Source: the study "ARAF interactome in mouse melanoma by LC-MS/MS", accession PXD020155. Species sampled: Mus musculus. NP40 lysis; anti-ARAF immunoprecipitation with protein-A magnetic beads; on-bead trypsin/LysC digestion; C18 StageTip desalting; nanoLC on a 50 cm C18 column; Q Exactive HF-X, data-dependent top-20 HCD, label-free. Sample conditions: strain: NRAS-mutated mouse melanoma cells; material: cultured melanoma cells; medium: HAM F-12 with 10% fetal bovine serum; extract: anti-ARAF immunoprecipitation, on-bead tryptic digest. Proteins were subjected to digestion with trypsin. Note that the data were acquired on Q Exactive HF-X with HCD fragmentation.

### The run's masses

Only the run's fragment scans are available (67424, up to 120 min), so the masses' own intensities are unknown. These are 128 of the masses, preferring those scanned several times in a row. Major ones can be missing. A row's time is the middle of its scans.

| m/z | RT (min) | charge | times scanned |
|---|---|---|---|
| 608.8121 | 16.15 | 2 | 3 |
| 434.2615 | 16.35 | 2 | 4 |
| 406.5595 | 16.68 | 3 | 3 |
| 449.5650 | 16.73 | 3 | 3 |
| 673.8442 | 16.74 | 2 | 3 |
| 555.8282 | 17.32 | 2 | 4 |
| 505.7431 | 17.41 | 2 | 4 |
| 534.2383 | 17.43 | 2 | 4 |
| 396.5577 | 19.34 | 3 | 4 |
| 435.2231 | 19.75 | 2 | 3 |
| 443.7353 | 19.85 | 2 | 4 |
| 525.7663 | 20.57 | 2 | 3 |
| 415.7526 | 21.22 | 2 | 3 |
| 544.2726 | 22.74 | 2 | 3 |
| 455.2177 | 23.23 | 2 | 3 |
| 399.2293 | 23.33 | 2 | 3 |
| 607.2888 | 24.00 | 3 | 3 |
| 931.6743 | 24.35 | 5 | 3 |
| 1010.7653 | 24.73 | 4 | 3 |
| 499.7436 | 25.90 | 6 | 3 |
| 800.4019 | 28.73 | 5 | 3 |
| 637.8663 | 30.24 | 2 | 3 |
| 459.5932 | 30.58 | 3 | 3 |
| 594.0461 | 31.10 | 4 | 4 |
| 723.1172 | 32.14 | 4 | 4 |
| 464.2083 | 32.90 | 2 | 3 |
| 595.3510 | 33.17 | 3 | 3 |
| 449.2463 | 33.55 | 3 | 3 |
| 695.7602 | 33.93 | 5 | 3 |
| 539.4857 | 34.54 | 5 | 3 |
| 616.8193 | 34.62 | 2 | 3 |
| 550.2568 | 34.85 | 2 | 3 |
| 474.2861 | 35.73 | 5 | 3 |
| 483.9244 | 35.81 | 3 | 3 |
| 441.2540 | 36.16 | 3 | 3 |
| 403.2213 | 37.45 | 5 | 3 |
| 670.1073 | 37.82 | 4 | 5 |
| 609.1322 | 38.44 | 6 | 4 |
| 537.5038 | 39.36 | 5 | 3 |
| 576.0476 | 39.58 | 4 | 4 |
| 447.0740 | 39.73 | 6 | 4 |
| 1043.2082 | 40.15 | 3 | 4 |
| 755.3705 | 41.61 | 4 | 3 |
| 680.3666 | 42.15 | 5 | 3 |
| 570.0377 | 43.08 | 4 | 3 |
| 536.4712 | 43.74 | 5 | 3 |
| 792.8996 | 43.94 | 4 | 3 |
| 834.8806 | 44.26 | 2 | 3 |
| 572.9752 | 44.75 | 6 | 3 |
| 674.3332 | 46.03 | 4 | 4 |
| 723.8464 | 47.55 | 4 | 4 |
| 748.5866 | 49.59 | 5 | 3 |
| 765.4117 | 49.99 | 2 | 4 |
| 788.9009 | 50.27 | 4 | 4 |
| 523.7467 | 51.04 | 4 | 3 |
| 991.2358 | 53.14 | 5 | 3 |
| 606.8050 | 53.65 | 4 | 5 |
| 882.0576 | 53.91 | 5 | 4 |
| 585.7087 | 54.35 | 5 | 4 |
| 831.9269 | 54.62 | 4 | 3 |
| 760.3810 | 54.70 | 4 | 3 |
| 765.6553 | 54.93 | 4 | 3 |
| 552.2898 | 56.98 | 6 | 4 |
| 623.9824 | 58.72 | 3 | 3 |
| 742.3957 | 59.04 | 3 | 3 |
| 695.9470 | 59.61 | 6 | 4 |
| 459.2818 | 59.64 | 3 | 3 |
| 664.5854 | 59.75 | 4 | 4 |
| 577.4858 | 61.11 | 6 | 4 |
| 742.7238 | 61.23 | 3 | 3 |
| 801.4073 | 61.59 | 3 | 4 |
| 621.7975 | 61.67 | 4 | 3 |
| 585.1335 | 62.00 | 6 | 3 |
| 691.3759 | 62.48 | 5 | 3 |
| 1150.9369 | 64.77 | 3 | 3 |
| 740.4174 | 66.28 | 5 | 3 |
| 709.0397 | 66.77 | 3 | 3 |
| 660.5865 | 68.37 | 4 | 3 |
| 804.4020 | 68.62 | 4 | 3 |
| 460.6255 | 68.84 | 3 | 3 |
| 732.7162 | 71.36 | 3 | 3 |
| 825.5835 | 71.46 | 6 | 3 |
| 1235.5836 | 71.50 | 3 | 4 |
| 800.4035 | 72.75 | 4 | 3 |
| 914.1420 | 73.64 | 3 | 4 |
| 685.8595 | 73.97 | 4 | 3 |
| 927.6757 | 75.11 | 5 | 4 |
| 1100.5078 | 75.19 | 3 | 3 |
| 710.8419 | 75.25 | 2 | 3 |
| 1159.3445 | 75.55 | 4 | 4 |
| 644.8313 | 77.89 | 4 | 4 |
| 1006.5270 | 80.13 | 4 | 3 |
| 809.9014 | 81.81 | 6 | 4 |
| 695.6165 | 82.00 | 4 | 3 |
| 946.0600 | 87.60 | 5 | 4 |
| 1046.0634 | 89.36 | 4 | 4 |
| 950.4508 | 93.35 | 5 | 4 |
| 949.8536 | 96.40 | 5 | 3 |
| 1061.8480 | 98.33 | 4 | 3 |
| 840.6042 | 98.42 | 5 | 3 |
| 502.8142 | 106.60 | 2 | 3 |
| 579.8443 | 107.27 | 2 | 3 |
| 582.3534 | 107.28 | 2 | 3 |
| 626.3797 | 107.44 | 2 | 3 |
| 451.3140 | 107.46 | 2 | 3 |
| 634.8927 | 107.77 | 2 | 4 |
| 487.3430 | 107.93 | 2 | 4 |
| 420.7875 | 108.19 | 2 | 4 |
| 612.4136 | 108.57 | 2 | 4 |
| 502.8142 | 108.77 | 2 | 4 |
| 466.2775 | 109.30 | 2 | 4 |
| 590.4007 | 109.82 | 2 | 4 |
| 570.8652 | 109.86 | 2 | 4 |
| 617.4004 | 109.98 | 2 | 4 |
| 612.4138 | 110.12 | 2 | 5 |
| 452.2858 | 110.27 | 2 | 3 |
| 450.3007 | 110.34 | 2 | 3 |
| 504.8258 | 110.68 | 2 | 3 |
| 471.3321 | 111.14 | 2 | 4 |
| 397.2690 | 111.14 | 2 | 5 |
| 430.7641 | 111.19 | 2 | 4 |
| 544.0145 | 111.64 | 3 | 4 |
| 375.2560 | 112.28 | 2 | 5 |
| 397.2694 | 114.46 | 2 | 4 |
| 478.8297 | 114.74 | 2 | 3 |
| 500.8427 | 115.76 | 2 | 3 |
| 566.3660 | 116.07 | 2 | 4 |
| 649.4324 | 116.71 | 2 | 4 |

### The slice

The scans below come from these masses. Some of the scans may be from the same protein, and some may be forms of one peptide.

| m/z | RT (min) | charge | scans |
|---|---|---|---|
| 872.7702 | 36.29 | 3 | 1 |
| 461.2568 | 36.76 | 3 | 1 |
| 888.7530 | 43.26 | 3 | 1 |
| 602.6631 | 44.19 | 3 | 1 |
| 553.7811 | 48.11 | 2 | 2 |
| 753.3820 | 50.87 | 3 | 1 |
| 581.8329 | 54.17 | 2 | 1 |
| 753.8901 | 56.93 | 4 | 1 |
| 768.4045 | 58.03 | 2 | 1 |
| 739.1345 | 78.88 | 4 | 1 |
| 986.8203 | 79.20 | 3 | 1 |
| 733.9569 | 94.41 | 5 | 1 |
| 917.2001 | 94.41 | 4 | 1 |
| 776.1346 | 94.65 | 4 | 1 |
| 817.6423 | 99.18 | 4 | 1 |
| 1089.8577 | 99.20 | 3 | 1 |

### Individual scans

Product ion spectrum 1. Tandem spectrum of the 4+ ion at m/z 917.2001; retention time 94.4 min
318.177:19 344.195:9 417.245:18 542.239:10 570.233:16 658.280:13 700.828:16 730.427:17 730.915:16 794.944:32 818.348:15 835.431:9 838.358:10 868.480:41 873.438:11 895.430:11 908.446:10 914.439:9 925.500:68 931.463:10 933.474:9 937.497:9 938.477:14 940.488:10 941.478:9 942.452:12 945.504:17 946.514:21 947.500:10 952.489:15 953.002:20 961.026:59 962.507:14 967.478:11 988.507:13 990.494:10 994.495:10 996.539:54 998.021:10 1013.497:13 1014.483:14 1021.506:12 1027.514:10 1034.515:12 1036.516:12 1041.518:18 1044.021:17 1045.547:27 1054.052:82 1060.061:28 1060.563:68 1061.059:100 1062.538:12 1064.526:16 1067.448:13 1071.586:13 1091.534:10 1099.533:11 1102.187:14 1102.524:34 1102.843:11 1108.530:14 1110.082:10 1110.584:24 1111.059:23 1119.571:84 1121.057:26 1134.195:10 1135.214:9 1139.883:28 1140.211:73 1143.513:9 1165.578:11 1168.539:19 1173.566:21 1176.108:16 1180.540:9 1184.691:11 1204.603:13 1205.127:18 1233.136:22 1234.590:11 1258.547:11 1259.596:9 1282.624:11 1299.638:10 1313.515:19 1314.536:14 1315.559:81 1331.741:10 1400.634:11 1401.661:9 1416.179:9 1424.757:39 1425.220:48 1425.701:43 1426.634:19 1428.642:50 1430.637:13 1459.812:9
Peak identities: 318.177: y3 +NGK; 417.245: y4 +V; 1184.691: y10; 1459.812: y12 +QF; 730.427: y12++; 794.944: y13++ +E; 868.480: y14++ +F; 925.500: y15++ +N; 961.026: y16++ +A; 996.539: y17++ +A; 1054.052: y18++ +D; 1119.571: y19++ +M; 1176.108: y20++ +I; 1204.603: y21++ +G; 1102.187: y29+++; 1139.883: y30+++ +L; 1173.566: y31+++ +T; 818.348: b7; 1014.483: b9 +PV; 1143.513: b10 +E; 1258.547: b11 +D; 1315.559: b12 +G; 658.280: b12++; 1428.642: b13 +I; 1426.634: b25++; 952.489: y16-NH3++; 1045.547: y18-NH3++; 1110.584: y19-H2O++; 1111.059: y19-NH3++; 1416.179: y25-NH3++; 344.195: b3-H2O; 1102.524: y29+++ M+1; 1140.211: y30+++ M+1
Leading candidate: FTLDCTHPVEDGIMDAANFEQFLQERIKVNGK [very high]
Source protein: Large ribosomal subunit protein eL22 (Rpl22, P67984)

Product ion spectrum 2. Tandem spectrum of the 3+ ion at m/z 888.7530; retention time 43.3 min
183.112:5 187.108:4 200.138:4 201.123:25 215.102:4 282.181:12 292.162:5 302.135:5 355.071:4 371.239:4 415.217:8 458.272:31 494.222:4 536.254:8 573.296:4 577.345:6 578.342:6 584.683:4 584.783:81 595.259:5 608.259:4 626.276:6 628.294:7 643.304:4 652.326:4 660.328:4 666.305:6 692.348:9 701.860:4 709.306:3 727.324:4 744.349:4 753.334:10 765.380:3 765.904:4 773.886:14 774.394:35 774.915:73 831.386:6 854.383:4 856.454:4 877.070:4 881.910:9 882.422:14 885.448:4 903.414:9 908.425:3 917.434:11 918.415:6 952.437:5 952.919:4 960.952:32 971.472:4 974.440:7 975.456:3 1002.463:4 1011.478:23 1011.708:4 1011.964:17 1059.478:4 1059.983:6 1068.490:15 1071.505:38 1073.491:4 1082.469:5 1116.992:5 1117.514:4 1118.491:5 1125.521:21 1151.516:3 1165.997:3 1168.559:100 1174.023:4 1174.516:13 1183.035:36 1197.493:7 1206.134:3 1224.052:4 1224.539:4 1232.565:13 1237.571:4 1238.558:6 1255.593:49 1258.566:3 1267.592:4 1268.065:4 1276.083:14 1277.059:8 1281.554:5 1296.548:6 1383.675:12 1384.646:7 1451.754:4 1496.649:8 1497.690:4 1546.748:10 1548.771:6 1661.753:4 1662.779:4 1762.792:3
Peak identities: 371.239: y3 +PVR; 458.272: y4 +S; 573.296: y5 +D; 660.328: y6 +S; 903.414: y8 +EN; 974.440: y9 +A; 1071.505: y10 +P; 536.254: y10++; 1168.559: y11 +P; 584.783: y11++; 1255.593: y12 +S; 628.294: y12++; 1383.675: y13 +K; 692.348: y13++; 1546.748: y14 +Y; 773.886: y14++; 1661.753: y15 +D; 1762.792: y16 +T; 881.910: y16++; 917.434: y17++ +A; 960.952: y18++ +S; 1011.478: y19++ +T; 1068.490: y20++ +N; 1125.521: y21++ +N; 1183.035: y22++ +D; 1232.565: y23++ +V; 1276.083: y24++ +S; 201.123: b2 +LS; 415.217: b4 +VD; 643.304: b6 +NN; 744.349: b7 +T; 831.386: b8 +S; 1118.491: b11 +ATD; 1281.554: b12 +Y; 1151.516: y11-NH3; 1237.571: y12-H2O; 1238.558: y12-NH3; 765.380: y14-NH3++; 908.425: y17-H2O++; 952.437: y18-NH3++; 1002.463: y19-H2O++; 1059.478: y20-H2O++; 1059.983: y20-NH3++; 1116.992: y21-NH3++; 1174.023: y22-H2O++; 1174.516: y22-NH3++; 1224.052: y23-NH3++; 1267.592: y24-NH3++; 183.112: b2-H2O; 282.181: b3-H2O; 626.276: b6-NH3; 727.324: b7-NH3; 187.108: int. SV; 215.102: int. VD; 302.135: int. SVD; 494.222: int. DYKS
Leading candidate: LSVDNNTSATDYKSPPAENSDSPVR [very high]
Source protein: Supervillin (Svil, Q8K4L3)

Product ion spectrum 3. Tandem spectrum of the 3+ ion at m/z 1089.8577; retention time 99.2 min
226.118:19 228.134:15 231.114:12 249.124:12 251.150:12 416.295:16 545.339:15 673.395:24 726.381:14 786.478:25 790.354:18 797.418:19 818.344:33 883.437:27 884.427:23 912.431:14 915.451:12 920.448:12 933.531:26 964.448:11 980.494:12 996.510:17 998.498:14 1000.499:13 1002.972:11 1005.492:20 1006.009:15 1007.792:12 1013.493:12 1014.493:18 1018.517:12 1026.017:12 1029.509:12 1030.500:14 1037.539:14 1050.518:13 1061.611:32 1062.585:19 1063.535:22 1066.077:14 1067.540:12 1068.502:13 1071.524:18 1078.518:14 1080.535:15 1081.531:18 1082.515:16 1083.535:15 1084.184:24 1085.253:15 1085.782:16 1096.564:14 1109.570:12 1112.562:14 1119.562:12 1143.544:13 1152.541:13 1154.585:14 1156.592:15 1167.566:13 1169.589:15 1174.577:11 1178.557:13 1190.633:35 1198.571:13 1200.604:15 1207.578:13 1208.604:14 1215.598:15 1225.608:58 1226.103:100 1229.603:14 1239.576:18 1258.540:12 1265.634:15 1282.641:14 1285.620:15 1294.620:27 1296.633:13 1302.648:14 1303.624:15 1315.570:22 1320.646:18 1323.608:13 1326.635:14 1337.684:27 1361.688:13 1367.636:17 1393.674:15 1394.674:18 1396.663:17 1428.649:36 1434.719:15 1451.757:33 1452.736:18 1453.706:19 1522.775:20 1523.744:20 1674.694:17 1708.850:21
Compared with scan 1, the neutral mass is about 398.22 Da lighter. Recurring here: scan 1's b7, b11, b12 and b13. Moved by the same mass, divided by the ion's charge: scan 1's y10 to 786.478 (y6 here), y12 to 1061.611 (y8 here), y15++ to 726.381 (y11++ here), y17++ to 797.418 (y13++ here), y19++ to 920.448 (y15++ here).
Peak identities: 416.295: y3 +RIK; 545.339: y4 +E; 673.395: y5 +Q; 786.478: y6 +L; 933.531: y7 +F; 1061.611: y8 +Q; 1190.633: y9 +E; 1451.757: y11 +NF; 726.381: y11++; 1522.775: y12 +A; 797.418: y13++ +A; 1708.850: y14 +D; 920.448: y15++ +M; 1005.492: y17++ +GI; 1225.608: y21++; 249.124: b2 +FT; 818.344: b7; 1258.540: b11; 1315.570: b12 +G; 1428.649: b13 +I; 1674.694: b15 +MD; 1434.719: y11-NH3; 996.510: y17-H2O++; 1285.620: y22-NH3++; 231.114: b2-H2O; 790.354: a7; 1084.184: parent-NH3+++; 1226.103: y21++ M+1
Leading candidate: FTLDCTHPVEDGIMDAANFEQFLQERIK [very high]
Source protein: Large ribosomal subunit protein eL22 (Rpl22, P67984)

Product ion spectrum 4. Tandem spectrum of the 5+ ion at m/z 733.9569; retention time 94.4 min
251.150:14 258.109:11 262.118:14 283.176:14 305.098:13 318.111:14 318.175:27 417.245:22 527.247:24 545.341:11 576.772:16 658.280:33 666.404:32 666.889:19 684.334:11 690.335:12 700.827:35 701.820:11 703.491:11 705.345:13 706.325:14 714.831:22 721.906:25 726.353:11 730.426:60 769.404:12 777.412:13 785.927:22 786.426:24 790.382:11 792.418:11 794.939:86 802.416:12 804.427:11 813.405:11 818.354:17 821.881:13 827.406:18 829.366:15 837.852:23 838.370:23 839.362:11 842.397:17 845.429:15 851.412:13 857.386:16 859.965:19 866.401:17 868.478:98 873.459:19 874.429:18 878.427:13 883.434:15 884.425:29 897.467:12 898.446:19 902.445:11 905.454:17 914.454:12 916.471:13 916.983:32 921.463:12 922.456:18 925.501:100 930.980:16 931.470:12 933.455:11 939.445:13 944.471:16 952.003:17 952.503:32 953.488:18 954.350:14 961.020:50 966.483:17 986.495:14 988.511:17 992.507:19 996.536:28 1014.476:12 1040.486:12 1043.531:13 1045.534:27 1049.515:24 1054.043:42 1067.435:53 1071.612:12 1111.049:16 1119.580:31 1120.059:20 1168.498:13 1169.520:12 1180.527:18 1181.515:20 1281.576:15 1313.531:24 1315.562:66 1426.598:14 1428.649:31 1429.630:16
Same neutral mass as scan 1, at another charge and at about the same time. Shared peaks include that scan's y12++, y13++, y14++, y15++, y16++, y17++, y18++ and y19++.
Peak identities: 318.175: y3 +NGK; 417.245: y4 +V; 545.341: y5 +K; 1071.612: y9; 666.404: y11++ +FL; 730.426: y12++ +Q; 794.939: y13++ +E; 868.478: y14++ +F; 925.501: y15++ +N; 961.020: y16++ +A; 996.536: y17++ +A; 1054.043: y18++ +D; 1119.580: y19++ +M; 684.334: y30^5; 818.354: b7; 1014.476: b9 +PV; 1315.562: b12 +EDG; 658.280: b12++; 1428.649: b13 +I; 714.831: b13++; 837.852: b15++ +MD; 721.906: y12-NH3++; 785.927: y13-H2O++; 786.426: y13-NH3++; 859.965: y14-NH3++; 916.983: y15-NH3++; 952.003: y16-H2O++; 952.503: y16-NH3++; 1045.534: y18-NH3++; 1111.049: y19-NH3++; 258.109: int. EQ; 262.118: int. NF; 318.111: int. MDA
Leading candidate: FTLDCTHPVEDGIMDAANFEQFLQERIKVNGK [very high]
Source protein: Large ribosomal subunit protein eL22 (Rpl22, P67984)

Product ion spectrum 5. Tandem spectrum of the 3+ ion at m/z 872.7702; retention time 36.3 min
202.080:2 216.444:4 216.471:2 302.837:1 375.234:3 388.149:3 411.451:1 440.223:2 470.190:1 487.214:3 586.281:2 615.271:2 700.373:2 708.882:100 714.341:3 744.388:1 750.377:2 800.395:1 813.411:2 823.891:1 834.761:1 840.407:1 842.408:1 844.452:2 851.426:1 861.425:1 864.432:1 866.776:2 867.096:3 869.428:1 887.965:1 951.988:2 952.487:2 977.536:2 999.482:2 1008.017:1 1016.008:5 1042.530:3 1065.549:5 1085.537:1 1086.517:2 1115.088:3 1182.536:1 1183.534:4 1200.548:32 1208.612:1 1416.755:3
Peak identities: 375.234: y3 +VTR; 750.377: y6 +PYD; 977.536: y8 +VK; 1416.755: y12; 708.882: y12++; 887.965: y15++ +KDD; 951.988: y16++ +Q; 1016.008: y17++ +Q; 1065.549: y18++ +V; 1115.088: y19++ +V; 834.761: y22+++ +SGE; 202.080: b2 +NS; 388.149: b4 +GE; 487.214: b5 +V; 586.281: b6 +V; 714.341: b7 +Q; 842.408: b8 +Q; 1085.537: b10 +KD; 1200.548: b11 +D; 700.373: y12-NH3++; 470.190: b5-NH3; 952.487: b9-H2O; 1182.536: b11-H2O; 1183.534: b11-NH3; 866.776: parent-H2O+++; 867.096: parent-NH3+++; 440.223: int. DPRA
Leading candidate: NSGEVVQQKDDPRADVKPYDVTR [very high]
Source protein: Supervillin (Svil, Q8K4L3)

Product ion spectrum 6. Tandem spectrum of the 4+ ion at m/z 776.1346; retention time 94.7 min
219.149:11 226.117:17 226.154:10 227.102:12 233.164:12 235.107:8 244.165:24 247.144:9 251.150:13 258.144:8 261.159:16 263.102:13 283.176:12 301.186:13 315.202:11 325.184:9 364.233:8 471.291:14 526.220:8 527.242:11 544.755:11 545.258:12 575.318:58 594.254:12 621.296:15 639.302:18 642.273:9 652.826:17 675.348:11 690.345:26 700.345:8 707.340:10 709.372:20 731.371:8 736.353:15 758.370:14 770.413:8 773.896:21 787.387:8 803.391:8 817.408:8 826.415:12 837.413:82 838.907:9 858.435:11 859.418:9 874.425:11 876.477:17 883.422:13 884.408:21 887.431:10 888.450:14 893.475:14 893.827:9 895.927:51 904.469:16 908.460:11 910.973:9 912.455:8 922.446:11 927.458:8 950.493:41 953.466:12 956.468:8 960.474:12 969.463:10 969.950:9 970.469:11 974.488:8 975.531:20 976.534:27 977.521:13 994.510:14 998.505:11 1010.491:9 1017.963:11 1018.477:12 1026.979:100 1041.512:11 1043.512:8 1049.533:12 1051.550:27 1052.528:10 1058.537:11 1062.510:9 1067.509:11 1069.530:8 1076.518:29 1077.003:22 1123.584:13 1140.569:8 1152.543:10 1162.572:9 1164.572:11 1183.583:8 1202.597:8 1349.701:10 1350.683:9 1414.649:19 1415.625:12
Peak identities: 244.165: y2 +PK; 315.202: y3 +A; 575.318: y5 +PY; 690.345: y6 +D; 837.413: y7 +F; 950.493: y8 +I; 1164.572: y10 +DV; 1183.583: y20++; 888.450: y23+++ +SIP; 526.220: b5; 639.302: b6 +I; 736.353: b7 +P; 652.826: b12++; 709.372: b13++ +L; 773.896: b14++ +E; 895.927: b16++ +ED; 969.463: b17++ +F; 1026.979: b18++ +D; 1076.518: b19++ +V; 953.466: b25+++; 226.154: y2-H2O; 621.296: b6-H2O; 1058.537: b10-H2O; 887.431: b16-NH3++; 960.474: b17-H2O++; 1017.963: b18-H2O++; 1018.477: b18-NH3++; 1067.509: b19-H2O++; 233.164: int. IF-CO; 235.107: int. YA; 261.159: int. IF; 263.102: int. DF
Leading candidate: SVDHSIPRSPVELEEDFDVIFDPYAPK [very high]
Source protein: Supervillin (Svil, Q8K4L3)

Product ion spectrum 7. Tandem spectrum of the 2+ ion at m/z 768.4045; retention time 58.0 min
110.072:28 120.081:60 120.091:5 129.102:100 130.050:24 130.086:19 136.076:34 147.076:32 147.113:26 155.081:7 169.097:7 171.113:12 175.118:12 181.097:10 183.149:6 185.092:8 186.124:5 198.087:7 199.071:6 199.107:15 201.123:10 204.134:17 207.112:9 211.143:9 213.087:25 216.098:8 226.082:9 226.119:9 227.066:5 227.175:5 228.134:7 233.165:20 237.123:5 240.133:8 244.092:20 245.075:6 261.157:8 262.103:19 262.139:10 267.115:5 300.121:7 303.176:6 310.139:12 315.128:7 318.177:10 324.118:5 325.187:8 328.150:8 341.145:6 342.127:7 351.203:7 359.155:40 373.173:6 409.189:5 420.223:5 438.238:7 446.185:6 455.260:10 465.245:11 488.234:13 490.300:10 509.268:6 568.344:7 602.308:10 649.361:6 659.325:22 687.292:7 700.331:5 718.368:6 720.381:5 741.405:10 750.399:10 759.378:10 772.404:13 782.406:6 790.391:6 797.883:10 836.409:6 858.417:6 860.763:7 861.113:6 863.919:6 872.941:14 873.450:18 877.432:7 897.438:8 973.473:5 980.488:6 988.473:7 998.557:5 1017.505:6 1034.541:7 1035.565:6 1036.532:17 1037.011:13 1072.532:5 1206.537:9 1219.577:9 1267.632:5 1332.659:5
Peak identities: -
Leading candidate: none found

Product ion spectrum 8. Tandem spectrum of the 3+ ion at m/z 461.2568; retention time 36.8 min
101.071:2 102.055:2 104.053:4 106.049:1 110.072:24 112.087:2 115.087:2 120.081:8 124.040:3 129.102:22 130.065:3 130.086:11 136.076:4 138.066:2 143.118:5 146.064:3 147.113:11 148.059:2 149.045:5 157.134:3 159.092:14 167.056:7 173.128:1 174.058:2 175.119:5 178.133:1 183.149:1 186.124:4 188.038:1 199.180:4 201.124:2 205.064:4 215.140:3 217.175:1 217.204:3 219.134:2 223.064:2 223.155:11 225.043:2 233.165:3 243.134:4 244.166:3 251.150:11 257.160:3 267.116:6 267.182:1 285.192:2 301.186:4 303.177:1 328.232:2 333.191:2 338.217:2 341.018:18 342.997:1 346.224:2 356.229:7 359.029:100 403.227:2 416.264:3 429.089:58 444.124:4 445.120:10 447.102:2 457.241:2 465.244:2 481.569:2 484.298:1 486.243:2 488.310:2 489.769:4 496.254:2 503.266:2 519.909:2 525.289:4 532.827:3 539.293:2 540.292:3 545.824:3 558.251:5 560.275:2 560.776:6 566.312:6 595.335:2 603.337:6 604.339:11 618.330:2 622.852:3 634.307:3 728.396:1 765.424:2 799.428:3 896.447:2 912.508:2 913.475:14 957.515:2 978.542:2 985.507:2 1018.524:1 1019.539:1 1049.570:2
Peak identities: 147.113: y1 +K; 333.191: y2 +W; 1018.524: y8; 566.312: y9++ +I; 622.852: y10++ +L; 251.150: b2 +HL; 978.542: b8; 489.769: b8++; 1049.570: b9 +A; 525.289: b9++; 618.330: b10++ +W; 129.102: y1-H2O; 130.086: y1-NH3; 346.224: b3-H2O; 223.155: a2; 102.055: E immonium; 110.072: H immonium; 112.087: R-NH3 immonium; 159.092: W immonium
Leading candidate: HLITVREEAWK [very high]
Source protein: Supervillin (Svil, Q8K4L3)

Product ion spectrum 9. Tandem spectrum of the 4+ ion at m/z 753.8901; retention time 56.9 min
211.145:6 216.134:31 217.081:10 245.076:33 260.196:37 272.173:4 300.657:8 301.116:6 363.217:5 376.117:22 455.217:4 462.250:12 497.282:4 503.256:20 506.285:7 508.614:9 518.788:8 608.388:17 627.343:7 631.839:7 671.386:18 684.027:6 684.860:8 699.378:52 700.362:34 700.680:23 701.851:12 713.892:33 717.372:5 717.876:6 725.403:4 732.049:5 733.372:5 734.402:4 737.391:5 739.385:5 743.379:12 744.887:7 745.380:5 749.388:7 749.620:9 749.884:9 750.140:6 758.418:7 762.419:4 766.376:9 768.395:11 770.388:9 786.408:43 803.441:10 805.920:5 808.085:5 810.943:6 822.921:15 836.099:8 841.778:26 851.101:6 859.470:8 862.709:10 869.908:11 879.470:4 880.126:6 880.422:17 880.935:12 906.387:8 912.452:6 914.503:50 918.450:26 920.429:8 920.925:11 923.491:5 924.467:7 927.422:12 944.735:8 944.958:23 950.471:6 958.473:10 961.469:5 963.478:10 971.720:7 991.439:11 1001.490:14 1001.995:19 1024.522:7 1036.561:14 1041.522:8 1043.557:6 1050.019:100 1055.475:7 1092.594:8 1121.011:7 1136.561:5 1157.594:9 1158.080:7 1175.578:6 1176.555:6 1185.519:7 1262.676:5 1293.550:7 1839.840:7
Peak identities: 260.196: y2 +LK; 462.250: y4 +SD; 963.478: y8; 1175.578: y10 +PD; 701.851: y12++ +AR; 766.376: y13++ +E; 822.921: y14++ +I; 880.422: y15++ +D; 944.958: y16++ +E; 1001.490: y17++ +L; 1050.019: y18++ +P; 1157.594: y20++ +SK; 503.256: b5; 300.657: b6++ +P; 699.378: b7 +V; 786.408: b8 +S; 914.503: b9 +K; 506.285: b10++ +P; 627.343: b12++ +LE; 684.860: b13++ +D; 805.920: b15++ +IE; 684.027: b19+++; 770.388: b21+++ +MQ; 808.085: b22+++ +L; 851.101: b23+++ +E; 918.450: b25+++ +SD; 1041.522: y18-NH3++; 768.395: b8-H2O; 497.282: b10-H2O++; 671.386: a7; 758.418: a8; 749.388: parent-H2O++++; 749.620: parent-NH3++++; 211.145: int. PL; 216.134: int. SK; 217.081: int. ES; 245.076: int. ED; 1001.995: y17++ M+1
Leading candidate: SRGTTPVSKPLEDIEARPDMQLESDLK [very high]
Source protein: Supervillin (Svil, Q8K4L3)

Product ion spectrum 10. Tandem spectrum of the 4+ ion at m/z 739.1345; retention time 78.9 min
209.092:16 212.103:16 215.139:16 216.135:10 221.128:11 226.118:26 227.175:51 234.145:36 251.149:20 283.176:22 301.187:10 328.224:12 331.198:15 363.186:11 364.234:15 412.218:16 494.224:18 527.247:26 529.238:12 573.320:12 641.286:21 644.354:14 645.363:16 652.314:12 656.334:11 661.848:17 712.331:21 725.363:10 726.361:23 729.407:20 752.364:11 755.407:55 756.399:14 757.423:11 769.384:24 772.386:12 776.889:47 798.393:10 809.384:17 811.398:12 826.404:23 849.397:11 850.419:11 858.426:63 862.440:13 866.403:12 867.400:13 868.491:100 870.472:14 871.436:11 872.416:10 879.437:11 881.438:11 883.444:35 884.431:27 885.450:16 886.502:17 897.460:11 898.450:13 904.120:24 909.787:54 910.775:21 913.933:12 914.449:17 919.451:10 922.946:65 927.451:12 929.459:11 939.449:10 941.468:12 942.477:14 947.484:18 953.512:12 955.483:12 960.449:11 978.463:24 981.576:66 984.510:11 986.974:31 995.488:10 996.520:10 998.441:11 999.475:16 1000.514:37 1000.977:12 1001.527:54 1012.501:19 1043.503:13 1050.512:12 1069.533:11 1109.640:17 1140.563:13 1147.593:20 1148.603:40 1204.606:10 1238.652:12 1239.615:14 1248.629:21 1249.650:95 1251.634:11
Peak identities: 234.145: y2 +SK; 363.186: y3 +E; 494.224: y4 +M; 641.286: y5 +F; 712.331: y6 +A; 811.398: y7 +V; 661.848: y11++; 726.361: y12++ +E; 776.889: y13++ +T; 858.426: y14++ +Y; 922.946: y15++ +E; 986.974: y16++ +Q; 1043.503: y17++ +L; 862.440: y21+++; 909.787: y23+++ +AA; 947.484: y24+++ +L; 227.175: b2 +LL; 755.407: b7; 868.491: b8 +L; 981.576: b9 +L; 1109.640: b10 +Q; 1238.652: b11 +E; 216.135: y2-H2O; 913.933: y15-H2O++; 914.449: y15-NH3++; 978.463: y16-NH3++; 871.436: b15-H2O++; 1148.603: b20-NH3++
Leading candidate: LLAARDDLLQEYTEQRLNVAFMESK [very high]
Source protein: Supervillin (Svil, Q8K4L3)
Looks chimeric with: ILTFDQLALESPK, charge 2, m/z 737.91; its peaks: 328.224: b3; 331.198: y3; 573.320: y5; 1147.593: y10

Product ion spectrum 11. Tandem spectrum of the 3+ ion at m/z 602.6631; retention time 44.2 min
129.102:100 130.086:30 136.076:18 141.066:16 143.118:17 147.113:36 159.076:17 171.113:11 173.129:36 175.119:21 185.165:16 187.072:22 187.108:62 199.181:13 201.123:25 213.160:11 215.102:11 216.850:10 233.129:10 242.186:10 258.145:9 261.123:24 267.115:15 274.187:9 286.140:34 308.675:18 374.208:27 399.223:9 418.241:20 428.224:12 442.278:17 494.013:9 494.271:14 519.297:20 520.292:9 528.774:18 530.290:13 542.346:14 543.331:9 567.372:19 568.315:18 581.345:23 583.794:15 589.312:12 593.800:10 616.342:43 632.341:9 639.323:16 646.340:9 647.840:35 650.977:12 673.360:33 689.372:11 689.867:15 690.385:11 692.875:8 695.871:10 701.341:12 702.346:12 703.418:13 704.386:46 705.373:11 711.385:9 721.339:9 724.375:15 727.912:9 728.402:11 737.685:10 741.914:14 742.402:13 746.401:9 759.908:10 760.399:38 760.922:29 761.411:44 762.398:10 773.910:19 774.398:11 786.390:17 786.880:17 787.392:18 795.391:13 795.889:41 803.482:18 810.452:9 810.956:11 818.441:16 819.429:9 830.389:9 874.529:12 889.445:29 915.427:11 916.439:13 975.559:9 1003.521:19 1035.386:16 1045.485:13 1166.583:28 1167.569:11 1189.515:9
Peak identities: 147.113: y1 +K; 703.418: y6; 818.441: y7 +D; 1003.521: y9 +NA; 1166.583: y10 +Y; 583.794: y10++; 647.840: y11++ +K; 704.386: y12++ +L; 760.922: y13++ +I; 810.452: y14++ +V; 187.072: b2 +AD; 286.140: b3 +V; 399.223: b4 +I; 803.482: b7 +LKY; 773.910: b14++; 129.102: y1-H2O; 130.086: y1-NH3; 242.186: y2-H2O; 639.323: y11-NH3++; 695.871: y12-NH3++; 159.076: a2; 258.145: a3; 519.297: int. LKYN; 136.076: Y immonium; 810.956: y14++ M+1
Leading candidate: ADVILKYNADEARSLK [very high]
Source protein: Eukaryotic translation initiation factor 1A, X-chromosomal (Eif1ax, Q8BMJ3) (or a close relative)

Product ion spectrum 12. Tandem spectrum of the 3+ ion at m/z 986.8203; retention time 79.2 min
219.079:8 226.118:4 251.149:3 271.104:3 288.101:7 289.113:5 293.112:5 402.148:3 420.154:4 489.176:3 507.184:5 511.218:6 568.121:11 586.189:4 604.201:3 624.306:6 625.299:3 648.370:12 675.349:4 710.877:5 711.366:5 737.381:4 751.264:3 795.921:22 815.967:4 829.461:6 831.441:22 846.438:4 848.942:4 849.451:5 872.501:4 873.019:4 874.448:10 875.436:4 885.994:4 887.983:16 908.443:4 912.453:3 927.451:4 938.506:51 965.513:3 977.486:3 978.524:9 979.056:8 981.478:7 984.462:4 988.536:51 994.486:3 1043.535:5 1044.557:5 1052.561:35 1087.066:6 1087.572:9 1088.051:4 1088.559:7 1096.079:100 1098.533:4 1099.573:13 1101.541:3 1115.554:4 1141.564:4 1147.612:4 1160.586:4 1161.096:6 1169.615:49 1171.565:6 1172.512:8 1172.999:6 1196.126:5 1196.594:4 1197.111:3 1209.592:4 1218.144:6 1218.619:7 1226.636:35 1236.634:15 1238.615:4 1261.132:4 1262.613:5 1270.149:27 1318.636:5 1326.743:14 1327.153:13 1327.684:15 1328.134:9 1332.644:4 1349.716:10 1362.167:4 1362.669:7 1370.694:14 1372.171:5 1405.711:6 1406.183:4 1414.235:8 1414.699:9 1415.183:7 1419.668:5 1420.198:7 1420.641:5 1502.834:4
Peak identities: 675.349: y11++; 710.877: y12++ +A; 795.921: y14++ +GL; 831.441: y15++ +A; 887.983: y16++ +L; 938.506: y17++ +T; 1052.561: y19++ +EV; 1096.079: y20++ +S; 1169.615: y21++ +F; 1226.636: y22++ +N; 1270.149: y23++ +S; 1370.694: y25++ +SN; 219.079: b2 +MS; 420.154: b4 +SN; 507.184: b5 +S; 846.438: y7-NH3; 1088.559: y9-H2O; 1087.066: y20-H2O++; 1087.572: y20-NH3++; 1161.096: y21-NH3++; 1261.132: y23-H2O++; 1362.167: y25-NH3++; 288.101: b3-H2O; 402.148: b4-H2O; 489.176: b5-H2O; 604.201: b6-NH3; 751.264: b7-NH3; 271.104: int. SSN-H2O; 289.113: int. SSN; 1362.669: y25-NH3++ M+1
Leading candidate: MSSNSNFSEVTLAGLASRENFSNINLR [very high]
Source protein: Supervillin (Svil, Q8K4L3)

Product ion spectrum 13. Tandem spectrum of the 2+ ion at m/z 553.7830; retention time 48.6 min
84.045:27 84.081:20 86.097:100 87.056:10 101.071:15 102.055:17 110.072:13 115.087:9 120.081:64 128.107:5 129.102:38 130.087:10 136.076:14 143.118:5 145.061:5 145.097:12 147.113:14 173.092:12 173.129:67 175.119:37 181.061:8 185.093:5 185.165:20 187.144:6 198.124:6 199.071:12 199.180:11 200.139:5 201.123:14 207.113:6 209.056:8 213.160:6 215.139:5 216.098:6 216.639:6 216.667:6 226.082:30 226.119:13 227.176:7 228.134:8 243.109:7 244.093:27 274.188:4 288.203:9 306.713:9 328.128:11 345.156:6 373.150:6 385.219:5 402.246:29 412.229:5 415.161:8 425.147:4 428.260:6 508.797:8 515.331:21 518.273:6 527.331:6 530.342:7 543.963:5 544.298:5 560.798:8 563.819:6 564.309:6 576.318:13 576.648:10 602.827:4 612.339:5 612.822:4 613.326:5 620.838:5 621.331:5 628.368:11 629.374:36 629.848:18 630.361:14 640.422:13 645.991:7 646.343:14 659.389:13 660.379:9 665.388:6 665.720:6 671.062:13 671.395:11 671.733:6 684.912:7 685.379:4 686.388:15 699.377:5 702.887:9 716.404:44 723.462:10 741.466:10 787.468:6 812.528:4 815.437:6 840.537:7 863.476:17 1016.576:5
Peak identities: 175.119: y1 +R; 288.203: y2 +L; 402.246: y3 +N; 515.331: y4 +I; 629.374: y5 +N; 716.404: y6 +S; 863.476: y7 +F; 244.093: b2 +EN; 385.219: y3-NH3; 699.377: y6-NH3; 226.082: b2-H2O; 373.150: b3-H2O; 102.055: a1; 216.098: a2; 84.045: E-H2O immonium; 86.097: L/I immonium; 87.056: N immonium; 120.081: F immonium
Leading candidate: ENFSNINLR [very high]
Source protein: Supervillin (Svil, Q8K4L3)

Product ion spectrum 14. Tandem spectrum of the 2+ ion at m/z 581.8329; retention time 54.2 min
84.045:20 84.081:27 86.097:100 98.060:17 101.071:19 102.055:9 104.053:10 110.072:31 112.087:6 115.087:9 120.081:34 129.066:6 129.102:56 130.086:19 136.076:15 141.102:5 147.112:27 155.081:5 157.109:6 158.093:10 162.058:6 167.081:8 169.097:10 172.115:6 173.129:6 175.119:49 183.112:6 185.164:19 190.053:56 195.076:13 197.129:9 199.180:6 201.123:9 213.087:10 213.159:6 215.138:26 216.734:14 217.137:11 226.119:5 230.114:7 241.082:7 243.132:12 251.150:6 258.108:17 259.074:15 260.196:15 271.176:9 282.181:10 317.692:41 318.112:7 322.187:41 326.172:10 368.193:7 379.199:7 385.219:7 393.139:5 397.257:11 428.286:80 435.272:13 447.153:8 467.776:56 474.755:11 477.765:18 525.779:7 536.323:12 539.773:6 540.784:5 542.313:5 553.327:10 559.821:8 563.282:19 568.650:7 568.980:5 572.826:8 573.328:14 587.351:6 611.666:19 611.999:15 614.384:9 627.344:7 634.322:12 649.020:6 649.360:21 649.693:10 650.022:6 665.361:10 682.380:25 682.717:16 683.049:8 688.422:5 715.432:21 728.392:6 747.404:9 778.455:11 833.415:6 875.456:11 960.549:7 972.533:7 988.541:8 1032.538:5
Peak identities: 175.119: y1 +R; 435.272: y3 +FL; 536.323: y4 +T; 665.361: y5 +E; 467.776: y7++ +RL; 385.219: b3 +LDR; 627.344: b5 +LE; 728.392: b6 +T; 875.456: b7 +F; 988.541: b8 +L; 157.109: y1-H2O; 158.093: y1-NH3; 271.176: y2-NH3; 1032.538: y8-NH3; 368.193: b3-NH3; 201.123: a2; 960.549: a8; 572.826: parent-H2O++; 84.045: E-H2O immonium; 86.097: L/I immonium; 102.055: E immonium; 112.087: R-NH3 immonium; 120.081: F immonium
Leading candidate: LDRLETFLR [very high]
Source protein: Supervillin (Svil, Q8K4L3)

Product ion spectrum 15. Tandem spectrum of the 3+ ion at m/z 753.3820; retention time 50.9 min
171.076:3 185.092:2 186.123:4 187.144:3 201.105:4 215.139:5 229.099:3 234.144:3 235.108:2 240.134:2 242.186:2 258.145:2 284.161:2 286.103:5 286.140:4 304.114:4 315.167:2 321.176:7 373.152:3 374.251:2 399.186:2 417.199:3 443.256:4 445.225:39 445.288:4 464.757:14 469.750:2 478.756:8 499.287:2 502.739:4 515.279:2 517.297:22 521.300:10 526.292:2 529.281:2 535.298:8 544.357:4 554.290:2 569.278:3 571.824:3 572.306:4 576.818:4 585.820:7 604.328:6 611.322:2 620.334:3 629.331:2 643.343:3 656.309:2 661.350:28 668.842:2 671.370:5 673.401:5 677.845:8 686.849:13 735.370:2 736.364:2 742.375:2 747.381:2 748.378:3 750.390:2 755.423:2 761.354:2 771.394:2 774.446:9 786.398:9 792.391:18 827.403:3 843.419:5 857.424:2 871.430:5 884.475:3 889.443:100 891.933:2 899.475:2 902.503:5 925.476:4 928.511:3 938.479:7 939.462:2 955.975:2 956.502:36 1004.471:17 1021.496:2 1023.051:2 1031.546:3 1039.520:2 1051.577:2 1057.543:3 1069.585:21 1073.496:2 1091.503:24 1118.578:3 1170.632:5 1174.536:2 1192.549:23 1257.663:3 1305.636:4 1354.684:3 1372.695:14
Peak identities: 374.251: y3 +ARK; 445.288: y4 +A; 544.357: y5 +V; 673.401: y6 +E; 774.446: y7 +T; 902.503: y8 +Q; 1031.546: y9 +E; 1118.578: y10 +S; 827.403: y15++; 891.933: y16++ +E; 955.975: y17++ +K; 235.108: b2 +FS; 1039.520: b9; 735.370: b6-NH3; 792.391: b7-NH3; 1021.496: b9-H2O; 747.381: parent-H2O+++
Leading candidate: FSLKEFGETTSEQTEVAARK [high]
Source protein: Supervillin (Svil, Q8K4L3)
Looks chimeric with: GKEKEVDGLLTSDPMGSPVSSK, charge 3, m/z 754.38; its peaks: 186.123: b2; 234.144: y2; 315.167: b3; 321.176: y3; 517.297: y5; 572.306: b5; 604.328: y6; 661.350: y7; 671.370: b6; 786.398: b7; 843.419: b8; 889.443: y9; 956.502: b9; 1004.471: y10; 1069.585: b10; 1091.503: y11; 1170.632: b11; 1192.549: y12; 1257.663: b12; 1305.636: y13; 1372.695: b13

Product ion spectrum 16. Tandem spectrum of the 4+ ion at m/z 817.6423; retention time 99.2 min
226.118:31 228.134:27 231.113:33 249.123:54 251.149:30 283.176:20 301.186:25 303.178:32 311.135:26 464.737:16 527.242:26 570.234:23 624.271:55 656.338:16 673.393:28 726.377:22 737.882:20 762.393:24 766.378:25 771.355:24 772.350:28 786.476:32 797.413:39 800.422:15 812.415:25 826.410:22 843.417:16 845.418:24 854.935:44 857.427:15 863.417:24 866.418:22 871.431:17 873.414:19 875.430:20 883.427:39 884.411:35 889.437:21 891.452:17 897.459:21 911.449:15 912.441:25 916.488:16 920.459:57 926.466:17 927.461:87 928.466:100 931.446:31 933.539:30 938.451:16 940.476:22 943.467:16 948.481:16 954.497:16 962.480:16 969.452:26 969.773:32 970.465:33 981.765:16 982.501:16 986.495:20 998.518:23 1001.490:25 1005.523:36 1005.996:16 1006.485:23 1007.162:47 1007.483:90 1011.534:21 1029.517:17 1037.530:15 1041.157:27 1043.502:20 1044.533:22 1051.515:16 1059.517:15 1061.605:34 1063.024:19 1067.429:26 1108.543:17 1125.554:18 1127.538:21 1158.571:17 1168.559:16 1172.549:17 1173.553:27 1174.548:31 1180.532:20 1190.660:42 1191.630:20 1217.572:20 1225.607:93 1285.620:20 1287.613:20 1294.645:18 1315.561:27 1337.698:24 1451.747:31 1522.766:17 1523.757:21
The same neutral mass as scan 3, in a different charge state and at about the same time. Recurring here: that scan's y7, y8, y9, y11, y11++, y13++, y15++ and y21++.
Peak identities: 673.393: y5; 786.476: y6 +L; 933.539: y7 +F; 1061.605: y8 +Q; 1190.660: y9 +E; 1337.698: y10 +F; 1451.747: y11 +N; 726.377: y11++; 797.413: y13++ +AA; 854.935: y14++ +D; 920.459: y15++ +M; 1005.523: y17++ +GI; 1063.024: y18++ +D; 1127.538: y19++ +E; 1225.607: y21++ +PV; 969.452: y25+++; 1007.162: y26+++ +L; 249.123: b2 +FT; 1315.561: b12; 1041.157: b27+++; 911.449: y15-H2O++; 1168.559: y20-NH3++; 1285.620: y22-NH3++; 231.113: b2-H2O; 771.355: b14-H2O++
Leading candidate: FTLDCTHPVEDGIMDAANFEQFLQERIK [very high]
Source protein: Large ribosomal subunit protein eL22 (Rpl22, P67984)

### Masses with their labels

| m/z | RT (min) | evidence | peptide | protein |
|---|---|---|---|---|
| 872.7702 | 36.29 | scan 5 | NSGEVVQQKDDPRADVKPYDVTR | Svil |
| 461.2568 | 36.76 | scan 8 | HLITVREEAWK | Svil |
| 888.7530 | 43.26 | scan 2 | LSVDNNTSATDYKSPPAENSDSPVR | Svil |
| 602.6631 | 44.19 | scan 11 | ADVILKYNADEARSLK | Eif1ax (or a close relative) |
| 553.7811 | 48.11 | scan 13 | ENFSNINLR | Svil |
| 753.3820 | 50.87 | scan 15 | FSLKEFGETTSEQTEVAARK | Svil |
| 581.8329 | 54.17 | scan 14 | LDRLETFLR | Svil |
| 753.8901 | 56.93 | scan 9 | SRGTTPVSKPLEDIEARPDMQLESDLK | Svil |
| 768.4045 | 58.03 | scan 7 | unlabelled | - |
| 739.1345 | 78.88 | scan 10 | LLAARDDLLQEYTEQRLNVAFMESK | Svil |
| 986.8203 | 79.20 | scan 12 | MSSNSNFSEVTLAGLASRENFSNINLR | Svil |
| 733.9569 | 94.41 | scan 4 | FTLDCTHPVEDGIMDAANFEQFLQERIKVNGK | Rpl22 |
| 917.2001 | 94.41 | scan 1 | FTLDCTHPVEDGIMDAANFEQFLQERIKVNGK | Rpl22 |
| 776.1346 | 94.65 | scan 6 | SVDHSIPRSPVELEEDFDVIFDPYAPK | Svil |
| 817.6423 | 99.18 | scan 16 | FTLDCTHPVEDGIMDAANFEQFLQERIK | Rpl22 |
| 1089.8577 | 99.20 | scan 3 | FTLDCTHPVEDGIMDAANFEQFLQERIK | Rpl22 |

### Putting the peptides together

- Scans 1, 3, 4 and 16: 2 peptides of Large ribosomal subunit protein eL22 (Rpl22, P67984). These scans cover residues 21-52 of its 128 residues.
- Scans 2, 5, 6, 8, 9, 10, 12, 13, 14 and 15: 10 peptides of Supervillin (Svil, Q8K4L3). These scans cover residues 856-880, 1010-1029, 1145-1155, 1196-1231, 1270-1296, 1323-1347, 1354-1380 and 1648-1670 of its 2170 residues.